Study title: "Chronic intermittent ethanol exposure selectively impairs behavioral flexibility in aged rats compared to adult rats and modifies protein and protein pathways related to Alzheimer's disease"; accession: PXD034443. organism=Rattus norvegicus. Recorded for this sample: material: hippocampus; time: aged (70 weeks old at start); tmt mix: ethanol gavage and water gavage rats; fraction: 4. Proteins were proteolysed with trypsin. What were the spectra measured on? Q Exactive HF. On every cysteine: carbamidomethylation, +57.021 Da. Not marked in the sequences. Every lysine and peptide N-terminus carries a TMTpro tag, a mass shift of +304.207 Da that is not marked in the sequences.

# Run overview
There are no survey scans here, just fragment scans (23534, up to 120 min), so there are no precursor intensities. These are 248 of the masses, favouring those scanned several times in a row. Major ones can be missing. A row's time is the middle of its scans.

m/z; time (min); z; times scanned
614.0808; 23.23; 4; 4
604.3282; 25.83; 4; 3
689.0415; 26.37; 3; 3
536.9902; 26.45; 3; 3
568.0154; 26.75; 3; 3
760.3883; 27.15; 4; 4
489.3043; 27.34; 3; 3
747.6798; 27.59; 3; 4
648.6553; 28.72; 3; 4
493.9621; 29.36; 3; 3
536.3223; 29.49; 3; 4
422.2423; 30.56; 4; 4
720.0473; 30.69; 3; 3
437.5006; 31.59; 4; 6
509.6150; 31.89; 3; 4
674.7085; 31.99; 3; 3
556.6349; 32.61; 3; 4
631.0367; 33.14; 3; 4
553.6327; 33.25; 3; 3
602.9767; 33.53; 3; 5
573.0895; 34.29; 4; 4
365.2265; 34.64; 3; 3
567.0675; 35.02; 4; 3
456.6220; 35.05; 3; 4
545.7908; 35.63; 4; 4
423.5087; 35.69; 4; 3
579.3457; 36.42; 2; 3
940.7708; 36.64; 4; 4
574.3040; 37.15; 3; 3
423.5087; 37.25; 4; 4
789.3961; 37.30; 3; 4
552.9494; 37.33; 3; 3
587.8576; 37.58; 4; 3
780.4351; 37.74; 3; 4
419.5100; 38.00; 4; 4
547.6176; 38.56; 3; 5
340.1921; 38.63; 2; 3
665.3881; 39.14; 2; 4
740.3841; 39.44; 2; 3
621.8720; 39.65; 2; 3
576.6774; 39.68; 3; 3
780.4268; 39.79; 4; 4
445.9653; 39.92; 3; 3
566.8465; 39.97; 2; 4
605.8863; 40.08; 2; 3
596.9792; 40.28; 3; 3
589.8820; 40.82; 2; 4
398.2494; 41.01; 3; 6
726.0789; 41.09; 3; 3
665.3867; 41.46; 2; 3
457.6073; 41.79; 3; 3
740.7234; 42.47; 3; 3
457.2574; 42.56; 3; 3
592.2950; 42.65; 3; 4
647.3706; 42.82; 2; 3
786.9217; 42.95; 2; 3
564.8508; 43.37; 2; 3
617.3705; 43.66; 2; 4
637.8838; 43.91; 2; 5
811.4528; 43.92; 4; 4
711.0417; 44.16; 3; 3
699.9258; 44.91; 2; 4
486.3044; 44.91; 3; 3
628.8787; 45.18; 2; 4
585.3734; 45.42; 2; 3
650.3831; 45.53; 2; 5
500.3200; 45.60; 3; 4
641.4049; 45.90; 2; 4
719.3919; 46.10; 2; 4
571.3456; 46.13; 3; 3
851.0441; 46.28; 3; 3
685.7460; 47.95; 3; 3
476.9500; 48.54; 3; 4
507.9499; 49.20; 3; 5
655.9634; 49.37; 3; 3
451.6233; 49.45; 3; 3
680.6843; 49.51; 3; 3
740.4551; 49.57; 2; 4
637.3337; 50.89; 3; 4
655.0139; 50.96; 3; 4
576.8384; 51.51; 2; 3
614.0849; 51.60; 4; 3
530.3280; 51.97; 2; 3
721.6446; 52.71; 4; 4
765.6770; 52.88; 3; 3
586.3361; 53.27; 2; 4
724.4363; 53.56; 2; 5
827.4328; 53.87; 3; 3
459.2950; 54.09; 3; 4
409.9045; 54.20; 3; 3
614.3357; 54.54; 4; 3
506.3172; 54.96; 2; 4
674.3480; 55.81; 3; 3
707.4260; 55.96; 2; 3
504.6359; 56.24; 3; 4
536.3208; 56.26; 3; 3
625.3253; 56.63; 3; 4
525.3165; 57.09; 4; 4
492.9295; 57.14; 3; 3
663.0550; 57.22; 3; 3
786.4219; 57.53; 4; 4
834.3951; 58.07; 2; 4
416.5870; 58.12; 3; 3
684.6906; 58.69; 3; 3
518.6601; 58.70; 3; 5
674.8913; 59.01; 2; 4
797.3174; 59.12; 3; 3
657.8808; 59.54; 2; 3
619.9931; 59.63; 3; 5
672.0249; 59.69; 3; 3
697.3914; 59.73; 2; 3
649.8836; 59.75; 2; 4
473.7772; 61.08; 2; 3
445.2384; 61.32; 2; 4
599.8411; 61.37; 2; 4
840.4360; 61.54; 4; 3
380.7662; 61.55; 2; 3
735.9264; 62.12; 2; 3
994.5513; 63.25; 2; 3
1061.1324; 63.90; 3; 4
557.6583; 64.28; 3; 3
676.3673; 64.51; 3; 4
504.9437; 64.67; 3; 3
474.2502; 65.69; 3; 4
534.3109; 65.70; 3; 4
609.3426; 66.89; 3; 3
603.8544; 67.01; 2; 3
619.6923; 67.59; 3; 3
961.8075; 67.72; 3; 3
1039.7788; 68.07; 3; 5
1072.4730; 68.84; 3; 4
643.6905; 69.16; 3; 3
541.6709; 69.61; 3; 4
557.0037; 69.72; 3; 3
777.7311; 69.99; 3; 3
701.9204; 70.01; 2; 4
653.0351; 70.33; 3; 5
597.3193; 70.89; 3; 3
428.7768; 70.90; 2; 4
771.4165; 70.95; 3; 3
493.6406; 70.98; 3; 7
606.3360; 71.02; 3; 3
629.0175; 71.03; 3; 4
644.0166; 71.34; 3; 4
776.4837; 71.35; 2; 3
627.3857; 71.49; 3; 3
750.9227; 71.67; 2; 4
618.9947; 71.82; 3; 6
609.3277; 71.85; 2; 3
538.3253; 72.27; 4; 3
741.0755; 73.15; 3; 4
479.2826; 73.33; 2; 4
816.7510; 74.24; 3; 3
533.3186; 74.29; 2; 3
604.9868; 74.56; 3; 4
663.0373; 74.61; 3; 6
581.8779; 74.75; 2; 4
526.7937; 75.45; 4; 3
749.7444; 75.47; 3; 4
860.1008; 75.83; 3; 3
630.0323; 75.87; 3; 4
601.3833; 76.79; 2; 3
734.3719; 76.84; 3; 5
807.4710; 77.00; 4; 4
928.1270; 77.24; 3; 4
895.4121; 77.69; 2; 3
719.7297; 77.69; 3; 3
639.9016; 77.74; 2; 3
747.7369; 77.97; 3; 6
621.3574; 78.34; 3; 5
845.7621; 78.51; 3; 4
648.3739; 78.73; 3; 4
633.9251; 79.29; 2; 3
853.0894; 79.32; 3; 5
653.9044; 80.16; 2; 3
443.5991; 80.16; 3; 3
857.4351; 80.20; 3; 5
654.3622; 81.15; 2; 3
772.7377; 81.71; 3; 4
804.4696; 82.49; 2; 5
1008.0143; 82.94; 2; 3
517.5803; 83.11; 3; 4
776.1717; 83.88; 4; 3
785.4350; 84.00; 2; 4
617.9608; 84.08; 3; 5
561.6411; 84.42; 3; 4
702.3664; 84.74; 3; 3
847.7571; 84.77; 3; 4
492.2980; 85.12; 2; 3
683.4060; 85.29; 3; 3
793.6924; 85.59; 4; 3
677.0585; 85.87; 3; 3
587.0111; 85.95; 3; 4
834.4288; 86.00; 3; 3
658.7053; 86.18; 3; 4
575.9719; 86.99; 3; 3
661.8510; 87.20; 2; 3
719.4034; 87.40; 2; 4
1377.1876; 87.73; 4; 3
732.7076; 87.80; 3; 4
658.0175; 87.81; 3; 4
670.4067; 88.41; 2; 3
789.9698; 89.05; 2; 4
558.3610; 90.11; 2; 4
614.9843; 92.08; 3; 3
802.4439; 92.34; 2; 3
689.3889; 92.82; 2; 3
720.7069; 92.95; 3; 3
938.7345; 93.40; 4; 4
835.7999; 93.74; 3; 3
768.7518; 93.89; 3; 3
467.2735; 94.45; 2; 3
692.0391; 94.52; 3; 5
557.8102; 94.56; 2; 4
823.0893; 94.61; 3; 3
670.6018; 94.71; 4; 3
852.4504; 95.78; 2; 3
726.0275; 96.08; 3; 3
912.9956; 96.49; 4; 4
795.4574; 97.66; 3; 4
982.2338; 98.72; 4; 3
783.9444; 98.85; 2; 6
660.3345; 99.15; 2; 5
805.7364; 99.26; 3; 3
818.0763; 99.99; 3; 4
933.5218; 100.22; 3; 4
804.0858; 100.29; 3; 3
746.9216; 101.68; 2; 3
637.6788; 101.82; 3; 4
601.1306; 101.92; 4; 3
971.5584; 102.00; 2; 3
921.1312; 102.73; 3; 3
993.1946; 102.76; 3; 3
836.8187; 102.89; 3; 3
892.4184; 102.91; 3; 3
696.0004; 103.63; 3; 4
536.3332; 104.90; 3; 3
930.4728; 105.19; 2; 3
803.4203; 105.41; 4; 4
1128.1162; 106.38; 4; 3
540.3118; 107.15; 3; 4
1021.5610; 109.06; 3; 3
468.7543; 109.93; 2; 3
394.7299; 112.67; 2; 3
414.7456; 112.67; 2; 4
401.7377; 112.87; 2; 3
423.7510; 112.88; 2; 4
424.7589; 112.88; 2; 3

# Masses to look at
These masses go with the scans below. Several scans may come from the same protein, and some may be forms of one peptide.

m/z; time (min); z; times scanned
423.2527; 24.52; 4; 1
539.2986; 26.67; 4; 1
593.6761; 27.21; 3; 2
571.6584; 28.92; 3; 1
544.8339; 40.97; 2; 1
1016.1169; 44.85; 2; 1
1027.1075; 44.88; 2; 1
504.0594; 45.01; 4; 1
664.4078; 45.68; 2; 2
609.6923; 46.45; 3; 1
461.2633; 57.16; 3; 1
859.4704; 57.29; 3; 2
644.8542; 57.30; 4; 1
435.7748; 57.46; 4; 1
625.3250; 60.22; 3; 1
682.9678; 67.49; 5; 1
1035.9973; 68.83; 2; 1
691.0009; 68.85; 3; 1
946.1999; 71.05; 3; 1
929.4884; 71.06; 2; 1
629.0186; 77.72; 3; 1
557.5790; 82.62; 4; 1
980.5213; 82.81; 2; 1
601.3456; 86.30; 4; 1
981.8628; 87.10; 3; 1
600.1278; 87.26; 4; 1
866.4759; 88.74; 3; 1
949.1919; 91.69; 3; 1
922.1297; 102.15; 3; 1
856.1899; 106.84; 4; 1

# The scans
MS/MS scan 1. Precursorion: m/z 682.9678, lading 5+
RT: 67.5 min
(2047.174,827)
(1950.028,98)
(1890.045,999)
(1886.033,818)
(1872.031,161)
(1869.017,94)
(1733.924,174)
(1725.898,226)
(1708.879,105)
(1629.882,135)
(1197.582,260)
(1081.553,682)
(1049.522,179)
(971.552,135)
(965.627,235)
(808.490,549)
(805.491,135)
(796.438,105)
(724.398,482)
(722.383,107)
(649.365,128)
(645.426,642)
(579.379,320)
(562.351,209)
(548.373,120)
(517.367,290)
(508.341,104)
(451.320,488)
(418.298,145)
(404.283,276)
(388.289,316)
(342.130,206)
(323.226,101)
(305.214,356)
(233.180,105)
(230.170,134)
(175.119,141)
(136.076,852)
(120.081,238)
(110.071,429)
Rank 1: VLQYYQECEKPEDLGSANVQK
Chance of being right: 90%
Protein: Mitochondrial carrier homolog 2 (C. elegans) (Predicted), isoform CRA_b (Mtch2_predicted, A6HN83)
Matched peaks:
immonium Y	136.076
intact tag	305.214
internal-PED	342.130
b_1	404.283
y_1	451.320
b_2	517.367
y_2-NH3	562.351
y_2	579.379
b_3	645.426
internal-CEK	722.383
b_4	808.490
b_5	971.552
b_10	1950.028

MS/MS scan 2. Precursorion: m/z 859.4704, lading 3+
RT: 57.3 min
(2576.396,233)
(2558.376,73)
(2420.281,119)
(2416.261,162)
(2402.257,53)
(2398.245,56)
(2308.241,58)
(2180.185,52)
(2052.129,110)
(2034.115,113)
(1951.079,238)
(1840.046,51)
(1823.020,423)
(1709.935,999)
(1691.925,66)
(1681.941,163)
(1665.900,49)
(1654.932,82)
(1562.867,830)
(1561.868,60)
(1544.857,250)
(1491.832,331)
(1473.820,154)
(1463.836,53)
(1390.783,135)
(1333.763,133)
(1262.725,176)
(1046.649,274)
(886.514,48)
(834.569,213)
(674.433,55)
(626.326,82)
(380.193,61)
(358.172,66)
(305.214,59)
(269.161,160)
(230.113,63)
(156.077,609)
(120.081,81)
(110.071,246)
Rank 1: PKPDSEAGTAFIQTQQLH
Chance of being right: 99%
Protein: Pyruvate kinase PKM (Pkm, P11980)
Matched peaks:
immonium H	110.071
immonium F	120.081
y_1	156.077
internal-QT	230.113
y_2	269.161
intact tag	305.214
internal-QTQ	358.172
y_3-NH3	380.193
y_5	626.326
b_2	834.569
b_4	1046.649
b_6	1262.725
b_7	1333.763
b_8	1390.783
a_9	1463.836
b_9-H2O	1473.820
b_9	1491.832
b_10-H2O	1544.857
b_10	1562.867
a_11	1681.941
b_11-H2O	1691.925
b_11	1709.935
b_12	1823.020
b_13	1951.079
b_14-H2O	2034.115
b_14	2052.129
b_15	2180.185
b_16	2308.241
parent	2576.396

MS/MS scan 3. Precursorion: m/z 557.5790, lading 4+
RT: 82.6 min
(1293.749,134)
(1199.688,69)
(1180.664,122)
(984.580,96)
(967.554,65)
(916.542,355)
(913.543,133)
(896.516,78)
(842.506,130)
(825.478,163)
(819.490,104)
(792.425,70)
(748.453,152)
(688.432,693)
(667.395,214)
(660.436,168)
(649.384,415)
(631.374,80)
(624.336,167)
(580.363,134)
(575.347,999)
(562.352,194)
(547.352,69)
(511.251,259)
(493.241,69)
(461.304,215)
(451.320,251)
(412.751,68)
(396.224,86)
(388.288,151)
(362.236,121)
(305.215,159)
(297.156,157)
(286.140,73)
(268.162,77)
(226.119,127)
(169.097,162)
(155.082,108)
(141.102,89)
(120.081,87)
Rank 1: GVNLPGAAVDLPAVS[Dehydrated]EK
Chance of being right: 85%
Alternatives: GVNLPGAAVDLPAVSE[Dehydrated]K, 5%
The doubt is over which residue is modified.
Protein: Pyruvate kinase PKM (Pkm, P11980)
Matched peaks for the leading candidate:
internal-PA-CO	141.102
internal-PG	155.082
internal-PA	169.097
internal-PGA	226.119
internal-AVD	286.140
internal-PGAA	297.156
intact tag	305.215
b_1	362.236
internal-PGAAV	396.224
y_1	451.320
b_2	461.304
internal-PGAAVD	511.251
a_3	547.352
y_2-H2O	562.352
b_3	575.347
y_2	580.363
y_3-H2O	631.374
y_3	649.384
a_4	660.436
b_4	688.432
y_4	748.453
y_5	819.490
b_6-NH3	825.478
b_6	842.506
b_7-NH3	896.516
b_7	913.543
y_6	916.542
b_8-NH3	967.554
b_8	984.580
b_10-H2O	1180.664
b_11-H2O	1293.749

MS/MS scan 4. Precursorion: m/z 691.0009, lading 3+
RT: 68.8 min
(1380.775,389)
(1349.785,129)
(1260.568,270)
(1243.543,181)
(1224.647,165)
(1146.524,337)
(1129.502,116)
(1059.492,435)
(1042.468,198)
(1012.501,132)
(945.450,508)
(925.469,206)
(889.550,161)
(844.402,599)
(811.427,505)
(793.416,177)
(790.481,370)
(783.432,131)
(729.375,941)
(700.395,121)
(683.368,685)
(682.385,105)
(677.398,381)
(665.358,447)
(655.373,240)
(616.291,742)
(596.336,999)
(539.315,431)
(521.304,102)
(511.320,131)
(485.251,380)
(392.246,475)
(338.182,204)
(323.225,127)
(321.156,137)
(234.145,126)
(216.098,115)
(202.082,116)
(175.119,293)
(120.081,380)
Rank 1: SFGSQNSNTDIMFYR
Chance of being right: 99%
Protein: Ryanodine receptor 2 (Ryr2, B0LPN4)
Matched peaks:
immonium F	120.081
y_1	175.119
internal-NS	202.082
internal-SQ	216.098
y_2-NH3	321.156
y_2	338.182
b_1	392.246
y_3	485.251
a_2	511.320
b_2-H2O	521.304
b_2	539.315
b_3	596.336
y_4	616.291
a_4	655.373
b_4-H2O	665.358
b_4	683.368
y_5	729.375
a_5	783.432
b_5-H2O	793.416
b_5	811.427
y_6	844.402
b_6	925.469
y_7	945.450
b_7	1012.501
y_8-NH3	1042.468
y_8	1059.492
y_9-NH3	1129.502
y_9	1146.524
y_10-NH3	1243.543
y_10	1260.568

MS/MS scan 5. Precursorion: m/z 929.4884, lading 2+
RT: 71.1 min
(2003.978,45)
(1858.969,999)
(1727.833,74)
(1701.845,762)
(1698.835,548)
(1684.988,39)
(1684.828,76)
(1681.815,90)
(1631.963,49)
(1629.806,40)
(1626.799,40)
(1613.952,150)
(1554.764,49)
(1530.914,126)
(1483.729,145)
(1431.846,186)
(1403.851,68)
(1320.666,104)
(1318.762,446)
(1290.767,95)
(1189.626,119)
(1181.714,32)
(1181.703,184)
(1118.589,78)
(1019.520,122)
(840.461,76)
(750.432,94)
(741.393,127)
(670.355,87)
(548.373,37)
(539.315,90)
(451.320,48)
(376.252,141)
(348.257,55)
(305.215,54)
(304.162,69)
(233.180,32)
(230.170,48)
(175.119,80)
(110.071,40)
Rank 1: AYMAVGSLTINEER
Chance of being right: 90%
Protein: Glutamate receptor ionotropic, NMDA 2B (Grin2b, Q00960)
Matched peaks:
y_1	175.119
y_2	304.162
intact tag	305.215
a_1	348.257
b_1	376.252
b_2	539.315
b_3	670.355
b_4	741.393
b_5	840.461

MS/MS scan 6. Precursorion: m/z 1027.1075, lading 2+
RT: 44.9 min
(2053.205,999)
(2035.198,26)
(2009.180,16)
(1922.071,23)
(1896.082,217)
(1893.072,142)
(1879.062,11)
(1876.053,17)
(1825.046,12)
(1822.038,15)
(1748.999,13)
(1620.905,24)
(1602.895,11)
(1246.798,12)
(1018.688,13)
Rank 1: GSGTAEVELKK plus a sodium ion in place of a proton (+21.982 Da), site not determined
Chance of being right: 40%
Alternatives: none of these, 60%
Protein: Pyruvate kinase PKM (Pkm, P11980), if the peptide is right
Matched peaks:
y_5	1246.798
b_10	1602.895
parent	2053.205

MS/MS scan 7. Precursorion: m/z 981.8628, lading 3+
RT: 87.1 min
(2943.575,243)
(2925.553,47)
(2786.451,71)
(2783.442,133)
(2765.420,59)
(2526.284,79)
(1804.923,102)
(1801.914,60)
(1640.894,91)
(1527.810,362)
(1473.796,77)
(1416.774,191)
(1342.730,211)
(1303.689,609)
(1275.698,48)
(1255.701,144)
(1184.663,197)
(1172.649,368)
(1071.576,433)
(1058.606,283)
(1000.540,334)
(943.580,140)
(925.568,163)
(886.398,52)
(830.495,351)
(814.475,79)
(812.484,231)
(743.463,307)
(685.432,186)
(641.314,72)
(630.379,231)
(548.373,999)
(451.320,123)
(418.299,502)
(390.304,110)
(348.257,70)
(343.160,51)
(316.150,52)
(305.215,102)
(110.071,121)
Rank 1: LPDLSLDNMIGQSAIAGEEHPK
Chance of being right: 99%
Protein: WD repeat domain 11 (Wdr11, A0A8I6ACB1)
Matched peaks:
immonium H	110.071
intact tag	305.215
internal-DLS	316.150
internal-LDN	343.160
a_1	390.304
b_1	418.299
y_1	451.320
y_2	548.373
b_3	630.379
internal-PDLSLD	641.314
y_3	685.432
b_4	743.463
b_5-H2O	812.484
y_4	814.475
b_5	830.495
b_6-H2O	925.568
b_6	943.580
y_6	1000.540
b_7	1058.606
y_7	1071.576
b_8	1172.649
y_8	1184.663
y_9	1255.701
a_9	1275.698
b_9	1303.689
y_10	1342.730
b_10	1416.774
b_11	1473.796
y_12	1527.810
y_13	1640.894
y_21	2526.284
parent	2943.575

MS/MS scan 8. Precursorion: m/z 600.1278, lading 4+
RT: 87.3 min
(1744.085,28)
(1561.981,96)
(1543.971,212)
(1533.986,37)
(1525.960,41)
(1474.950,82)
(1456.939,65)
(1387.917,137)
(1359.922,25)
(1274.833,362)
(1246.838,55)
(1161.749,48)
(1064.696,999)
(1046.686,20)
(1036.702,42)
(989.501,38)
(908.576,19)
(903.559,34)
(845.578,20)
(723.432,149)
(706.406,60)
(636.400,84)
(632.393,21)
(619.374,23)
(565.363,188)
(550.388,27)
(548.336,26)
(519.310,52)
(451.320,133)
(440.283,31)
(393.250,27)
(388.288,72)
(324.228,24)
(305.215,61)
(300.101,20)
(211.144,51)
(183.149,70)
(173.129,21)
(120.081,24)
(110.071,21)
Rank 1: VDLKPLLSSLSANK
Chance of being right: 99%
Protein: Eukaryotic translation initiation factor 4E nuclear import factor 1 (Eif4enif1, A0A8I6A9M0)
Matched peaks:
internal-PL-CO	183.149
internal-PL	211.144
intact tag	305.215
internal-PLL	324.228
y_1	451.320
b_2	519.310
y_2-NH3	548.336
y_2	565.363
y_3-NH3	619.374
b_3	632.393
y_3	636.400
y_4-NH3	706.406
y_4	723.432
a_4	1036.702
b_4-H2O	1046.686
b_4	1064.696
b_5	1161.749
a_6	1246.838
b_6	1274.833
a_7	1359.922
b_7	1387.917
b_8-H2O	1456.939
b_8	1474.950
a_9	1533.986
b_9-H2O	1543.971
b_9	1561.981
b_11-H2O	1744.085

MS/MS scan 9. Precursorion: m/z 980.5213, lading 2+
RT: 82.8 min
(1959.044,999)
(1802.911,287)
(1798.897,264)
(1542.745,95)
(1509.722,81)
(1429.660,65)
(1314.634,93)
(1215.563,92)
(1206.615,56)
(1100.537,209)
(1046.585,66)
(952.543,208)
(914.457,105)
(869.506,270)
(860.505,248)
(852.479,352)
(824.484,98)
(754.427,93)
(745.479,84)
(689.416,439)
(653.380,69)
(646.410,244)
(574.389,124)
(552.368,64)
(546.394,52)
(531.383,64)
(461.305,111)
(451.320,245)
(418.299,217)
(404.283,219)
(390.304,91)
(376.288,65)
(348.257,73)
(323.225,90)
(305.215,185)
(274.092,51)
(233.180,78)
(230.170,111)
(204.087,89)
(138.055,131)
Rank 1: ILDVDWCTSDK
Chance of being right: 99%
Protein: WD repeat domain 11 (Wdr11, A0A8I6ACB1)
Matched peaks:
intact tag	305.215
a_1	390.304
b_1	418.299
y_1	451.320
b_2	531.383
b_3	646.410
y_3	653.380
b_4	745.479
y_4	754.427
b_5	860.505
y_5	914.457
b_6	1046.585
y_6	1100.537
b_7	1206.615
y_7	1215.563
y_8	1314.634
y_9	1429.660
b_10	1509.722
y_10	1542.745

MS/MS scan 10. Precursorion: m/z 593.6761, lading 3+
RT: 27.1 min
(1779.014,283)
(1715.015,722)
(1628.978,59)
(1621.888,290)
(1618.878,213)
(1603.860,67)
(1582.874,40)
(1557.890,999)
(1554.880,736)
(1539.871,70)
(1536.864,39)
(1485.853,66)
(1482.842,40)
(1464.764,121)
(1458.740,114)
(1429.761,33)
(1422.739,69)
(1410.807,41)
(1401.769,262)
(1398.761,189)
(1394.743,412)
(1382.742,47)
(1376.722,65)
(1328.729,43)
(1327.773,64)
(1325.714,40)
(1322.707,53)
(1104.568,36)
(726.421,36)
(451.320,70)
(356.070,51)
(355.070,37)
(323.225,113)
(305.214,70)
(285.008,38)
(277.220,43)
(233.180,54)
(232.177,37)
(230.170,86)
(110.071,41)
Rank 1: M[Oxidation]GKEEEK
Chance of being right: 90%
Protein: Ryanodine receptor 2 (Ryr2, B0LPN4)
Matched peaks:
intact tag	305.214
y_1	451.320
y_6	1327.773
parent	1779.014

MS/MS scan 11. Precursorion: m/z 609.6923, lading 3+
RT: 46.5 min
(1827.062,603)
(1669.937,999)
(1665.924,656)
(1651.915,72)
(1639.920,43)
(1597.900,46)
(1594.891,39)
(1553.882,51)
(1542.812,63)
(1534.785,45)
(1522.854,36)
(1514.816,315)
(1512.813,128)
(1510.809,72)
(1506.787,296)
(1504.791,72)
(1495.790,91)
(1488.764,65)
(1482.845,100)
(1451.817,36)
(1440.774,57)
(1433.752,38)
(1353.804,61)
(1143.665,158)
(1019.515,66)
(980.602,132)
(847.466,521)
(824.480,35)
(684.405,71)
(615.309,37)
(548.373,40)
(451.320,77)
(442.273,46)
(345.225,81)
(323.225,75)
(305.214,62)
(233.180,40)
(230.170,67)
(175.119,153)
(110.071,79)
Rank 1: AKGDYPLEAVR
Chance of being right: 99%
Protein: Pyruvate kinase PKM (Pkm, P11980)
Matched peaks:
y_1	175.119
intact tag	305.214
y_3	345.225
y_6	684.405
y_7	847.466
b_4	980.602
y_9	1019.515
b_5	1143.665
b_7	1353.804
y_10	1451.817
b_8	1482.845
b_9	1553.882
parent	1827.062

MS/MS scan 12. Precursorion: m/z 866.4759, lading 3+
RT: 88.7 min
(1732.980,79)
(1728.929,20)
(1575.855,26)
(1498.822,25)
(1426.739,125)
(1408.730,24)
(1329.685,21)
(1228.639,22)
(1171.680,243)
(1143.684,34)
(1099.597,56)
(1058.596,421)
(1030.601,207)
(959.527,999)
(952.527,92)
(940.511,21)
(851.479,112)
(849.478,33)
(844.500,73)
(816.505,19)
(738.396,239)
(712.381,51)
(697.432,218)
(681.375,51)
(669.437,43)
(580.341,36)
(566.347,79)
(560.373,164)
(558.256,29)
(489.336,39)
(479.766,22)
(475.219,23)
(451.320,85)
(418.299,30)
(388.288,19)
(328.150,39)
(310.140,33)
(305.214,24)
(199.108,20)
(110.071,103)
Rank 1: IAAHFDVLPTEFTLGDDK
Chance of being right: 99%
Protein: protein-tyrosine-phosphatase (Ptprd, A0ABK0LD14)
Matched peaks:
immonium H	110.071
internal-PT	199.108
intact tag	305.214
internal-PTE-H2O	310.140
internal-PTE	328.150
b_1	418.299
y_1	451.320
internal-PTEF	475.219
b_2	489.336
b_3	560.373
y_2	566.347
a_4	669.437
y_3	681.375
b_4	697.432
y_4	738.396
a_5	816.505
b_5	844.500
y_5	851.479
y_6	952.527
b_6	959.527
a_7	1030.601
b_7	1058.596
y_7	1099.597
a_8	1143.684
b_8	1171.680
y_8	1228.639
y_9	1329.685
y_10-H2O	1408.730
y_10	1426.739
b_11	1498.822
b_13-H2O	1728.929

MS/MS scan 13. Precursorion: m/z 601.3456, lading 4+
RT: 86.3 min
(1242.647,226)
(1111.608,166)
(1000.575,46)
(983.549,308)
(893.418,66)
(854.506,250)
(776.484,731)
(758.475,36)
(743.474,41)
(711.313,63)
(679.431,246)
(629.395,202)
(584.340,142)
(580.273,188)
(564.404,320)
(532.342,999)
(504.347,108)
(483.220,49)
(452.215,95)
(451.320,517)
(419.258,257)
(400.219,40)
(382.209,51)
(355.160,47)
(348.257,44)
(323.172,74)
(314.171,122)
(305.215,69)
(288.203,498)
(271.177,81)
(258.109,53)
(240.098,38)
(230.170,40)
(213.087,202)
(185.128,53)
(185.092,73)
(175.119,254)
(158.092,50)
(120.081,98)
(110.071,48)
Rank 1: NLPPQEQMISALPDIK
Chance of being right: 99%
Protein: Protein phosphatase 1G (Ppm1g, F1LNI5)
Matched peaks:
internal-PD-CO	185.092
internal-AL	185.128
internal-PD	213.087
internal-QE-H2O	240.098
internal-QE	258.109
intact tag	305.215
internal-PPQ	323.172
internal-PQE	355.160
b_1	419.258
y_1	451.320
internal-PPQE	452.215
internal-PQEQ	483.220
a_2	504.347
b_2	532.342
y_2	564.404
internal-PPQEQ	580.273
b_3	629.395
y_3	679.431
internal-PPQEQM	711.313
y_4-H2O	758.475
y_4	776.484
b_5	854.506
b_6	983.549
b_7	1111.608
b_8	1242.647

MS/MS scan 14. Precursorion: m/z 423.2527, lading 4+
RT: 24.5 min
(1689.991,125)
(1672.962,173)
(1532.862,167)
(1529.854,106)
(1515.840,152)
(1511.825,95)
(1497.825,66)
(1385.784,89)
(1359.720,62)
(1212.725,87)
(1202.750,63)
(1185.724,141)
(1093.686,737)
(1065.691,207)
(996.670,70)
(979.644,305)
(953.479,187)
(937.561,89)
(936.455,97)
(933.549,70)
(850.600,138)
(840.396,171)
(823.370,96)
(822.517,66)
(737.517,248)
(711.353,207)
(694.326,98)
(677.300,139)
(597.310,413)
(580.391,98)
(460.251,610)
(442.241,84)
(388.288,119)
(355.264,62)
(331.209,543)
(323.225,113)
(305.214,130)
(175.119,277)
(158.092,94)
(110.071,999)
Rank 1: KIENHEGVR
Chance of being right: 99%
Protein: Pyruvate kinase PKM (Pkm, P11980)
Matched peaks:
immonium H	110.071
y_1-NH3	158.092
y_1	175.119
intact tag	305.214
y_3	331.209
y_4-H2O	442.241
y_4	460.251
y_5	597.310
y_6-NH3	694.326
y_6	711.353
b_1	737.517
y_7-NH3	823.370
y_7	840.396
b_2	850.600
y_8-NH3	936.455
y_8	953.479
b_3	979.644
a_4	1065.691
b_4	1093.686
b_5-H2O	1212.725
parent	1689.991

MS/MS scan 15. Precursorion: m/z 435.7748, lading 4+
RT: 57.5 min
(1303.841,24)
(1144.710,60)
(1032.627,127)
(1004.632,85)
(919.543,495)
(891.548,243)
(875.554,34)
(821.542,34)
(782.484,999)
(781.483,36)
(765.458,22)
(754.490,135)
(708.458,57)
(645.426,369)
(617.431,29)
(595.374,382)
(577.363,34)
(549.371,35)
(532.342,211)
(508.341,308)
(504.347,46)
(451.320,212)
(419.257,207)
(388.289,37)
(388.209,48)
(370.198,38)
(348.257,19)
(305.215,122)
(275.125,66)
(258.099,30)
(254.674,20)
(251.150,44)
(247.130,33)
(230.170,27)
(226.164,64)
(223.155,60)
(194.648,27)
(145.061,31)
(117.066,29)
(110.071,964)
Rank 1: NLLHHILSGK
Chance of being right: 99%
Protein: Phosphorylase b kinase regulatory subunit alpha, skeletal muscle isoform (Phka1, Q64649)
Matched peaks:
immonium H	110.071
internal-SG-CO	117.066
internal-SG	145.061
internal-LH-CO	223.155
y_1++	226.164
internal-HH-CO	247.130
internal-LH	251.150
y_2++	254.674
internal-HH	275.125
intact tag	305.215
internal-LHH	388.209
b_1	419.257
y_1	451.320
a_2	504.347
y_2	508.341
b_2	532.342
y_3-H2O	577.363
y_3	595.374
a_3	617.431
b_3	645.426
y_4	708.458
a_4	754.490
b_4-NH3	765.458
b_4	782.484
y_5	821.542
a_5	891.548
b_5	919.543
a_6	1004.632
b_6	1032.627

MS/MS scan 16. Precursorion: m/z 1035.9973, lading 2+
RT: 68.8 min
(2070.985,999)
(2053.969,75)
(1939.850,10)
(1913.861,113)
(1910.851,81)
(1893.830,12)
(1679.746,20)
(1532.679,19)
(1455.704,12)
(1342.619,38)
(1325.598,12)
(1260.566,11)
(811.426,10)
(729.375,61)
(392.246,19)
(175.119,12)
Same neutral mass as scan 4, in a different charge state and at about the same time. Shared peaks include that scan's b_1, b_5, y_1, y_5 and y_10.
Rank 1: SFGSQNSNTDIMFYR
Chance of being right: 90%
Protein: Ryanodine receptor 2 (Ryr2, B0LPN4)
Matched peaks:
y_1	175.119
b_1	392.246
y_5	729.375
b_5	811.426
y_10	1260.566
b_10-NH3	1325.598
b_10	1342.619
b_11	1455.704
y_13	1532.679
y_14	1679.746
parent	2070.985

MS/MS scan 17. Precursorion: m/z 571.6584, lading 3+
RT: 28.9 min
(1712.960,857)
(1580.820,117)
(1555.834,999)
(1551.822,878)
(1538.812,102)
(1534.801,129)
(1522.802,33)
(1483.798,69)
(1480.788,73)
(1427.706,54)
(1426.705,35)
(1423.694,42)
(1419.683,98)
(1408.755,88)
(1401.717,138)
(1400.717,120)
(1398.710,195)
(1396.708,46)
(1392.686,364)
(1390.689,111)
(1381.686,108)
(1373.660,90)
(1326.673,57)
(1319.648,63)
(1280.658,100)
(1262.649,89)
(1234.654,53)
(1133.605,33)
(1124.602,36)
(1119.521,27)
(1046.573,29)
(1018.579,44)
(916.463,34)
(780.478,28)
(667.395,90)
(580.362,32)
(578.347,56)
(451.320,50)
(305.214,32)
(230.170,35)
Rank 1: QRPSCLSEK
Chance of being right: 90%
Protein: Eukaryotic translation initiation factor 4E nuclear import factor 1 (Eif4enif1, A0A8I6A9M0)
Matched peaks:
intact tag	305.214
y_1	451.320
y_2	580.362
y_3	667.395
y_4	780.478
b_5-NH3	916.463
a_6	1018.579
b_6	1046.573
y_7	1124.602
b_7	1133.605
a_8	1234.654
b_8	1262.649
parent	1712.960

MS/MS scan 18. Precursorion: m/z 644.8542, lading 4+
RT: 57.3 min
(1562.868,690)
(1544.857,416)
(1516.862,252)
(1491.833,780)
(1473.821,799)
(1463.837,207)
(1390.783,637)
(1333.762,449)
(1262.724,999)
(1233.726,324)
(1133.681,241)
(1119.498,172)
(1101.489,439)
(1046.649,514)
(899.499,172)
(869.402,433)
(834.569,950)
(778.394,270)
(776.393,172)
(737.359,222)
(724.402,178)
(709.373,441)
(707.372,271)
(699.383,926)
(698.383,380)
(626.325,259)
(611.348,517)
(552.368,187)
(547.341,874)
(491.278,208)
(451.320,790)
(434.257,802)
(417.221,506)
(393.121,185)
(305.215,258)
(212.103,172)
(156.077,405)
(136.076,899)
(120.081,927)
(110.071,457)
The same neutral mass as scan 2, at another charge and at about the same time. Shared peaks include scan 2's b_4, b_6, b_7, b_8, b_9, b_10, y_1 and y_5.
Rank 1: PKPDSEAGTAFIQTQQLH
Chance of being right: 99%
Protein: Pyruvate kinase PKM (Pkm, P11980)
Matched peaks:
immonium H	110.071
immonium F	120.081
y_1	156.077
intact tag	305.215
y_5	626.325
y_6-NH3	737.359
b_2	834.569
b_4	1046.649
b_5	1133.681
b_6	1262.724
b_7	1333.762
b_8	1390.783
a_9	1463.837
b_9-H2O	1473.821
b_9	1491.833
b_10-H2O	1544.857
b_10	1562.868

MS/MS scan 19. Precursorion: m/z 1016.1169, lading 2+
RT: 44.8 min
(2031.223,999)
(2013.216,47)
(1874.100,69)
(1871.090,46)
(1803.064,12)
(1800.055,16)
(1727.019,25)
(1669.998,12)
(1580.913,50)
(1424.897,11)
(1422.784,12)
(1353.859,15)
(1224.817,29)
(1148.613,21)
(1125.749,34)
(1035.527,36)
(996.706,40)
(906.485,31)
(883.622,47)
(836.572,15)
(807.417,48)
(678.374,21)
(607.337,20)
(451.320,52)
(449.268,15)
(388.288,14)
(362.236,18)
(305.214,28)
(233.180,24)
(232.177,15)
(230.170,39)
Rank 1: GSGTAEVELKK
Chance of being right: 99%
Protein: Pyruvate kinase PKM (Pkm, P11980)
Matched peaks:
intact tag	305.214
b_1	362.236
b_2	449.268
y_1	451.320
b_4	607.337
b_5	678.374
b_6	807.417
y_2	883.622
b_7	906.485
y_3	996.706
b_8	1035.527
y_4	1125.749
b_9	1148.613
y_5	1224.817
y_6	1353.859
y_7	1424.897
b_10	1580.913
y_10	1669.998
parent	2031.223

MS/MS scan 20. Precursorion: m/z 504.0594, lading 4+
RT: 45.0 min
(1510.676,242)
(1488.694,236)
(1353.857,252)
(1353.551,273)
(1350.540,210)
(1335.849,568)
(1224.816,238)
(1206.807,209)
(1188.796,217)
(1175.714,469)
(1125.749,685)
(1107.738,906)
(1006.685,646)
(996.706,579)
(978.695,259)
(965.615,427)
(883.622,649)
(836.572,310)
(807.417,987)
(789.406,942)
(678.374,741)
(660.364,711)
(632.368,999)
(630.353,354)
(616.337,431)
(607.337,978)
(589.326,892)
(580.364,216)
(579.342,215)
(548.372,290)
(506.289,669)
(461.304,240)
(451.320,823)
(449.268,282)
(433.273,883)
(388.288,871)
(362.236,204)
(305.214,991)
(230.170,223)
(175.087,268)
Rank 1: unknown

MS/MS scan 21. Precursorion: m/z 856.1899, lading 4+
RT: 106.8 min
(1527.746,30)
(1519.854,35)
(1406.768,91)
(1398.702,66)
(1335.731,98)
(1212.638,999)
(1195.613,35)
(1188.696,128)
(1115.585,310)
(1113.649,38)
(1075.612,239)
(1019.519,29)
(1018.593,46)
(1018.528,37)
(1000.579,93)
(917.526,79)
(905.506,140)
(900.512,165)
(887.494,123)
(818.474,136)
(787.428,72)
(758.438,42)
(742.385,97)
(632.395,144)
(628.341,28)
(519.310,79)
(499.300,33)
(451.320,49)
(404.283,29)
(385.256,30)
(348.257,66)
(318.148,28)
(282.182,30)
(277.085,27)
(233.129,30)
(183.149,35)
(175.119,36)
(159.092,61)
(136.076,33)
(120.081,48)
Rank 1: VDIWSLGIM[Oxidation]AIEM[Oxidation]VEGEPPYLNENPLR
Chance of being right: 99%
Protein: Serine/threonine-protein kinase PAK 2 (Pak2, Q64303) (or a close relative)
Matched peaks:
immonium Y	136.076
immonium W	159.092
y_1	175.119
internal-EM[Oxidation]	277.085
internal-GIM[Oxidation]	318.148
y_3	385.256
b_1	404.283
y_4	499.300
b_2	519.310
y_5	628.341
b_3	632.395
y_6	742.385
b_4	818.474
b_5-H2O	887.494
b_5	905.506
b_6-H2O	1000.579
y_8	1018.528
b_6	1018.593
b_7	1075.612
y_9	1115.585
b_8	1188.696
y_10-NH3	1195.613
y_10	1212.638
b_9	1335.731
y_12	1398.702
b_10	1406.768
b_11	1519.854
y_13	1527.746

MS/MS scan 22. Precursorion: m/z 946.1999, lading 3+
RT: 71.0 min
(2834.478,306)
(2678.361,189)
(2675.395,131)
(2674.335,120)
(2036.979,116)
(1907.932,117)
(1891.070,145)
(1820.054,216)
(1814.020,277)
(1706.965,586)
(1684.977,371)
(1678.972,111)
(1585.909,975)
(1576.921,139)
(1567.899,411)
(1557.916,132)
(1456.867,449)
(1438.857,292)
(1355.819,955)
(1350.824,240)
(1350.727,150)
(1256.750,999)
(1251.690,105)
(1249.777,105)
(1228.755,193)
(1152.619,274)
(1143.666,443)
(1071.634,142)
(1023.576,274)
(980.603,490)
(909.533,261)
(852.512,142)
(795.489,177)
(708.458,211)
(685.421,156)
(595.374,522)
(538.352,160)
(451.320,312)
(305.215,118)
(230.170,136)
Rank 1: KGADYLVTEVENGGSLGSK
Chance of being right: 99%
Protein: Pyruvate kinase PKM (Pkm, P11980)
Matched peaks:
intact tag	305.215
y_1	451.320
y_2	538.352
y_3	595.374
y_4	708.458
y_5	795.489
y_6	852.512
y_7	909.533
b_4	980.603
y_8	1023.576
b_5	1143.666
y_9	1152.619
a_6	1228.755
y_10	1251.690
b_6	1256.750
b_7	1355.819
b_8-H2O	1438.857
b_8	1456.867
a_9	1557.916
b_9-H2O	1567.899
b_9	1585.909
b_10	1684.977
b_11	1814.020

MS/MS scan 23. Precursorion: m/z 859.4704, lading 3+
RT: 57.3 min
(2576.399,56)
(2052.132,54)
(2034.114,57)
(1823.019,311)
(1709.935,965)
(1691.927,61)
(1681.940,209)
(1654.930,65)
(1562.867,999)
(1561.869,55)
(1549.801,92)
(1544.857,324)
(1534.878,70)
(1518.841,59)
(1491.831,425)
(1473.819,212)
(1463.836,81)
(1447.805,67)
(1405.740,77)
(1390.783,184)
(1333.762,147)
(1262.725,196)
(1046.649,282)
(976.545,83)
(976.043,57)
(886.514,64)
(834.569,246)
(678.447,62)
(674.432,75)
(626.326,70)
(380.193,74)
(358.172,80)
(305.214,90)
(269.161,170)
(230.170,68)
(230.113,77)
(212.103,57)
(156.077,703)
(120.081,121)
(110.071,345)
The same precursor as scan 2 and at about the same time. Shared peaks include scan 2's b_9, b_10, b_11, b_12, b_14, y_1, y_2 and y_5.
Rank 1: PKPDSEAGTAFIQTQQLH
Chance of being right: 99%
Protein: Pyruvate kinase PKM (Pkm, P11980)
Matched peaks:
immonium H	110.071
immonium F	120.081
y_1	156.077
internal-QT-H2O	212.103
internal-QT	230.113
y_2	269.161
intact tag	305.214
internal-QTQ	358.172
y_3-NH3	380.193
y_5	626.326
b_2	834.569
b_13++	976.043
b_13++ M+1	976.545
b_4	1046.649
b_6	1262.725
b_7	1333.762
b_8	1390.783
a_9	1463.836
b_9-H2O	1473.819
b_9	1491.831
a_10	1534.878
b_10-H2O	1544.857
b_10	1562.867
a_11	1681.940
b_11-H2O	1691.927
b_11	1709.935
b_12	1823.019
b_14-H2O	2034.114
b_14	2052.132
parent	2576.399

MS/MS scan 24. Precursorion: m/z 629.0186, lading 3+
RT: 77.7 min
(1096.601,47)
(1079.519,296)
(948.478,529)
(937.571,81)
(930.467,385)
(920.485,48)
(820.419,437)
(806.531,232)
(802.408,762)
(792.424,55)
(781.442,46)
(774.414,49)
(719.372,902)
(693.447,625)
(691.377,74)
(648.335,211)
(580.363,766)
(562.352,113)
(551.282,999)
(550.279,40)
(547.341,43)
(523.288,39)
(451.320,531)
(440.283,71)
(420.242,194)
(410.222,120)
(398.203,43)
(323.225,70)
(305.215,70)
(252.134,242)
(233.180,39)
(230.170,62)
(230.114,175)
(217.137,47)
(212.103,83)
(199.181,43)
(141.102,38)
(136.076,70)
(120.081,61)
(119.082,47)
Rank 1: DMPATQMLLEK
Chance of being right: 99%
Protein: STE20-related kinase adapter protein alpha (Strada, Q7TNZ6)
Matched peaks:
internal-TQ-H2O	212.103
internal-TQ	230.114
intact tag	305.215
internal-PATQ	398.203
b_1	420.242
y_1	451.320
a_2	523.288
b_2	551.282
y_2-H2O	562.352
y_2	580.363
b_3	648.335
a_4	691.377
y_3	693.447
b_4	719.372
a_5	792.424
b_5-H2O	802.408
y_4	806.531
b_5	820.419
a_6	920.485
b_6-H2O	930.467
y_5	937.571
b_6	948.478
b_7	1079.519

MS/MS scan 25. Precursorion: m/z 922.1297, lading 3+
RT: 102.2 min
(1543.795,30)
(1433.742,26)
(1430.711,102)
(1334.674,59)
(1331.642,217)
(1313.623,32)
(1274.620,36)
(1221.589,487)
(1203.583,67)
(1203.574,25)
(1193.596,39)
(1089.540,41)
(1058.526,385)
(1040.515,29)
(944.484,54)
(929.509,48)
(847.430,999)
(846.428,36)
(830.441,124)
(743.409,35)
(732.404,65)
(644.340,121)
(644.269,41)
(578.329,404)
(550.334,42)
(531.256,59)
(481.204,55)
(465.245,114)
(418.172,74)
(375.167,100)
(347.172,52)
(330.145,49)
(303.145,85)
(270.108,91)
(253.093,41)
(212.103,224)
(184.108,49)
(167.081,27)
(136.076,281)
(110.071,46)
Rank 1: CLPGDPNYLVGANCVSVLIDHF
Chance of being right: 99%
Protein: Tight junction protein ZO-1 (Tjp1, A0A0G2K2P5)
Matched peaks:
immonium H	110.071
immonium Y	136.076
internal-PN-CO	184.108
internal-PN	212.103
internal-DH	253.093
internal-PGD	270.108
y_2	303.145
internal-PNY	375.167
y_3	418.172
b_1	465.245
internal-PGDPN	481.204
y_4	531.256
a_2	550.334
b_2	578.329
internal-PGDPNY	644.269
y_5	644.340
b_4	732.404
y_6	743.409
y_7	830.441
b_5	847.430
y_8	929.509
b_6	944.484
b_7-H2O	1040.515
b_7	1058.526
y_9	1089.540
a_8	1193.596
y_10	1203.583
b_8	1221.589
y_11	1274.620
y_12-H2O	1313.623
y_12	1331.642
b_9	1334.674
y_13	1430.711
b_10	1433.742
y_14	1543.795

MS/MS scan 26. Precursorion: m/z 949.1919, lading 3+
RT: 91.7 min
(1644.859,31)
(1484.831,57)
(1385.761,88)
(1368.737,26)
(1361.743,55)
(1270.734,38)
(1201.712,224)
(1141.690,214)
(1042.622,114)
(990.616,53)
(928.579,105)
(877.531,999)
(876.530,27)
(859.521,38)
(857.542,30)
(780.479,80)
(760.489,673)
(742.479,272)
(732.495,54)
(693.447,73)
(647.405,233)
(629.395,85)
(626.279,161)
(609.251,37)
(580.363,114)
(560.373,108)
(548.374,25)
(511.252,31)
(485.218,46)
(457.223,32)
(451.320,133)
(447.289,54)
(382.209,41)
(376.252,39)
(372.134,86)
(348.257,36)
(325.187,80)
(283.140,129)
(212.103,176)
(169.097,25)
Rank 1: AALSLPANVEDVCPNIPSLEK
Chance of being right: 99%
Protein: Ryanodine receptor 2 (Ryr2, B0LPN4)
Matched peaks:
internal-PA	169.097
internal-PN	212.103
internal-PAN	283.140
internal-PNI	325.187
a_1	348.257
internal-CPN	372.134
b_1	376.252
internal-PANV	382.209
b_2	447.289
y_1	451.320
internal-CPNI	485.218
internal-PANVE	511.252
b_3	560.373
y_2	580.363
internal-PANVED	626.279
b_4-H2O	629.395
b_4	647.405
y_3	693.447
a_5	732.495
b_5-H2O	742.479
b_5	760.489
y_4	780.479
b_6	857.542
y_5-H2O	859.521
y_5	877.531
b_7	928.579
y_6	990.616
b_8	1042.622
b_9	1141.690
y_8	1201.712
b_10	1270.734
y_9	1361.743
b_11-NH3	1368.737
b_11	1385.761
b_12	1484.831
b_13	1644.859

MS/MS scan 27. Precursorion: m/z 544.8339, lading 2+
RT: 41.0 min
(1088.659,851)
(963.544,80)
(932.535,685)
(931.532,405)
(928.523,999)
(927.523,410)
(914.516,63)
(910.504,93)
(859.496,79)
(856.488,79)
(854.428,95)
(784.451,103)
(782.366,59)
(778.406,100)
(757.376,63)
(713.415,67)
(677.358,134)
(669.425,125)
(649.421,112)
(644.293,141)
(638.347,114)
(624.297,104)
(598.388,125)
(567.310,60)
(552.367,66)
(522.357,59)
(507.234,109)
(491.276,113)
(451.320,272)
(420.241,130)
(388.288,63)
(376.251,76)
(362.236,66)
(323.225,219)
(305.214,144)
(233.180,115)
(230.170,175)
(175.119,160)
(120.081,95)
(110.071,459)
Rank 1: no peptide assigned
Seems to contain ions of: WGETPLHTACR (3+, m/z 544.61): y_1 175.119, y_4 507.234, y_5 644.293, b_3 677.358, y_6 757.376, b_4 778.406, y_7 854.428

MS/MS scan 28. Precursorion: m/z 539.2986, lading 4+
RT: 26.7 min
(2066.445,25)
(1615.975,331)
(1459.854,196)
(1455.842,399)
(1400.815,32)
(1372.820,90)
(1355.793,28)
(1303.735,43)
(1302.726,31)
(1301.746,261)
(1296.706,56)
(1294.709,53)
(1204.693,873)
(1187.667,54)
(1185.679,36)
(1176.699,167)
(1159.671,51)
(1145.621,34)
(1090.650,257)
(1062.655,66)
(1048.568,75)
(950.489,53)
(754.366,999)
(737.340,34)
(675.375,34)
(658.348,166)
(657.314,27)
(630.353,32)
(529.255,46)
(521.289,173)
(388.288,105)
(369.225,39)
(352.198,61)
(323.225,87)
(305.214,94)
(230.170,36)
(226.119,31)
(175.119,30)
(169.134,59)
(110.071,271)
Rank 1: SEHKNPVPQCPPR
Chance of being right: 99%
Protein: Ryanodine receptor 2 (Ryr2, B0LPN4)
Matched peaks:
immonium H	110.071
y_1	175.119
internal-PQ	226.119
intact tag	305.214
y_3-NH3	352.198
y_3	369.225
b_2	521.289
y_4	529.255
a_3	630.353
y_5	657.314
b_3	658.348
y_6-NH3	737.340
y_6	754.366
y_8	950.489
a_4	1062.655
b_4	1090.650
a_5	1176.699
b_5-NH3	1187.667
b_5	1204.693
b_6	1301.746
a_7	1372.820
b_7	1400.815

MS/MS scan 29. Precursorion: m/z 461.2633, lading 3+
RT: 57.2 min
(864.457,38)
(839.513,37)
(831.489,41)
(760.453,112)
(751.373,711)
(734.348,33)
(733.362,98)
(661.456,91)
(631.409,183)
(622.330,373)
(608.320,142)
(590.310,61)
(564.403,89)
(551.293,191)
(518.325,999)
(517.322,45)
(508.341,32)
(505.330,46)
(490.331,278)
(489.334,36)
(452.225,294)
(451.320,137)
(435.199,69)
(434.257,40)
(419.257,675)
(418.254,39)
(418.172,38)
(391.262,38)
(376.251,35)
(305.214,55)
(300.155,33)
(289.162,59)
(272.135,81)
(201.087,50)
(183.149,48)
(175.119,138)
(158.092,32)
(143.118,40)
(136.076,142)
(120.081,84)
Rank 1: NVIEAVYNR
Chance of being right: 99%
Protein: Protein phosphatase 1A (Ppm1a, P20650)
Matched peaks:
immonium Y	136.076
y_1-NH3	158.092
y_1	175.119
internal-EA	201.087
y_2-NH3	272.135
y_2	289.162
internal-EAV	300.155
intact tag	305.214
a_1	391.262
b_1	419.257
y_3-NH3	435.199
y_3	452.225
a_2	490.331
b_2	518.325
y_4	551.293
y_5	622.330
b_3	631.409
y_6-H2O	733.362
y_6-NH3	734.348
y_6	751.373
b_4	760.453
b_5	831.489
y_7	864.457

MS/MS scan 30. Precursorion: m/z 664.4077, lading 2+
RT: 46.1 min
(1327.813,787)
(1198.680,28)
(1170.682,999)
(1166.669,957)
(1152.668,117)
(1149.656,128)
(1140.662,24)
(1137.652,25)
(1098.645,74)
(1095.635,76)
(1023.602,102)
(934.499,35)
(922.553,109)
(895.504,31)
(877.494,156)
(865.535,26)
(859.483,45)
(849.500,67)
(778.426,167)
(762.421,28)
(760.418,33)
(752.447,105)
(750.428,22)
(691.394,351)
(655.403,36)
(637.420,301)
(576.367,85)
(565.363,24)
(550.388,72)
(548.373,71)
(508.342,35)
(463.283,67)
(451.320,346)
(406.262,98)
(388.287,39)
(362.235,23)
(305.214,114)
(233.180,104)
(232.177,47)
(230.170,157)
Rank 1: TGLDSVK
Chance of being right: 99%
Protein: Ryanodine receptor 2 (Ryr2, B0LPN4)
Matched peaks:
intact tag	305.214
b_1	406.262
y_1	451.320
b_2	463.283
a_3	548.373
y_2	550.388
b_3	576.367
y_3	637.420
parent-H2O++	655.403
b_4	691.394
a_5	750.428
y_4	752.447
b_5-H2O	760.418
b_5	778.426
a_6	849.500
b_6-H2O	859.483
y_5	865.535
b_6	877.494
y_6	922.553
parent	1327.813

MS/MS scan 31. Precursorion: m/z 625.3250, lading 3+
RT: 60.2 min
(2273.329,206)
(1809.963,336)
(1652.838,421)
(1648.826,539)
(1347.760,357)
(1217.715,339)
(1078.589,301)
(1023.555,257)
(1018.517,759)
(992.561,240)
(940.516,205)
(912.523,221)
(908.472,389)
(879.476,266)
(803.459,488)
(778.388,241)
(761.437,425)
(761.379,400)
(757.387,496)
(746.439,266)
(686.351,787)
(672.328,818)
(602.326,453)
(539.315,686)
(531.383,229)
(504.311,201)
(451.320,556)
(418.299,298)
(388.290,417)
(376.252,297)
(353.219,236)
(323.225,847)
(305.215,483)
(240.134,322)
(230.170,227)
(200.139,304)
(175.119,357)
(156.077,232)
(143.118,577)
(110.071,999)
Relative to scan 5, this peptide measures about 15.99 Da heavier. Shared peaks include that scan's b_1, b_2 and y_1. Moved by the same mass: scan 5's b_3 to 686.351, b_4 to 757.387.
Rank 1: AYM[Oxidation]AVGSLTINEER
Chance of being right: 99%
Protein: Glutamate receptor ionotropic, NMDA 2B (Grin2b, Q00960)
Matched peaks:
y_1	175.119
intact tag	305.215
b_1	376.252
b_2	539.315
b_3	686.351
b_4	757.387
y_6	761.379
y_9	1018.517

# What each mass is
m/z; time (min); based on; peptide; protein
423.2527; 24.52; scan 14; KIENHEGVR; Pkm
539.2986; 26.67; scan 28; SEHKNPVPQCPPR; Ryr2
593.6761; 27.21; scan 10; M[Oxidation]GKEEEK; Ryr2
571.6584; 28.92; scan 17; QRPSCLSEK; Eif4enif1
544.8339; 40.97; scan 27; no label; -
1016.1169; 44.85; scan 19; GSGTAEVELKK; Pkm
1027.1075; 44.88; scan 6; GSGTAEVELKK and a sodium ion in place of a proton (+21.982 Da), position not fixed by the fragments (only a guess); Pkm, if the peptide is right
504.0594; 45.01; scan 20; no label; -
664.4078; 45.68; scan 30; TGLDSVK; Ryr2
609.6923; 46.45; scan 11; AKGDYPLEAVR; Pkm
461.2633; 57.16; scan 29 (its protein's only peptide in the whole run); NVIEAVYNR; Ppm1a (rests on one peptide)
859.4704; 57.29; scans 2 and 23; PKPDSEAGTAFIQTQQLH; Pkm
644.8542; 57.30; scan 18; PKPDSEAGTAFIQTQQLH; Pkm
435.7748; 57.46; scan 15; NLLHHILSGK; Phka1
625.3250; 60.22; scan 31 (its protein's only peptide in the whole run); AYM[Oxidation]AVGSLTINEER; Grin2b (rests on one peptide)
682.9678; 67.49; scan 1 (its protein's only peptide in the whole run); VLQYYQECEKPEDLGSANVQK; Mitochondrial carrier homolog 2 (C. elegans) (Predicted), isoform CRA_b (A6HN83) (rests on one peptide)
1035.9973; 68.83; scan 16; SFGSQNSNTDIMFYR; Ryr2
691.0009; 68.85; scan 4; SFGSQNSNTDIMFYR; Ryr2
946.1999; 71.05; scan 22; KGADYLVTEVENGGSLGSK; Pkm
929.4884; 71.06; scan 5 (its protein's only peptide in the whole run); AYMAVGSLTINEER; Grin2b (rests on one peptide)
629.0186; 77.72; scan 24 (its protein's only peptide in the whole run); DMPATQMLLEK; Strada (rests on one peptide)
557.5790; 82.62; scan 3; GVNLPGAAVDLPAVS[Dehydrated]EK (site uncertain); Pkm
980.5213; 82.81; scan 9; ILDVDWCTSDK; Wdr11
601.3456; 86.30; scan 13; NLPPQEQMISALPDIK; Ppm1g
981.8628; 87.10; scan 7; LPDLSLDNMIGQSAIAGEEHPK; Wdr11
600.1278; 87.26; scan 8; VDLKPLLSSLSANK; Eif4enif1
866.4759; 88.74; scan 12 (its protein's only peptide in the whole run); IAAHFDVLPTEFTLGDDK; Ptprd (rests on one peptide)
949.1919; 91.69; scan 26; AALSLPANVEDVCPNIPSLEK; Ryr2
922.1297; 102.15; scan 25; CLPGDPNYLVGANCVSVLIDHF; Tjp1
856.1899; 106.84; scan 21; VDIWSLGIM[Oxidation]AIEM[Oxidation]VEGEPPYLNENPLR; Pak2 (or a close relative)

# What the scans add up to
- Scans 2, 3, 11, 14, 18, 19, 22 and 23: 6 peptides of Pyruvate kinase PKM (Pkm, P11980). These scans cover residues 2-19, 126-136, 188-206, 208-224, 270-278 and 366-376 of its 531 residues. Scan 6 may belong here too.
- Scans 4, 10, 16, 26, 28 and 30: 5 peptides of Ryanodine receptor 2 (Ryr2, B0LPN4). These scans cover residues 1282-1296, 1567-1579, 2126-2132, 3040-3046 and 3185-3205 of its 4955 residues.
- Scans 7 and 9: 2 peptides of WD repeat domain 11 (Wdr11, A0A8I6ACB1). These scans cover residues 422-443 and 798-808 of its 1224 residues.
- Scans 8 and 17: 2 peptides of Eukaryotic translation initiation factor 4E nuclear import factor 1 (Eif4enif1, A0A8I6A9M0). These scans cover residues 65-73 and 426-439 of its 1004 residues.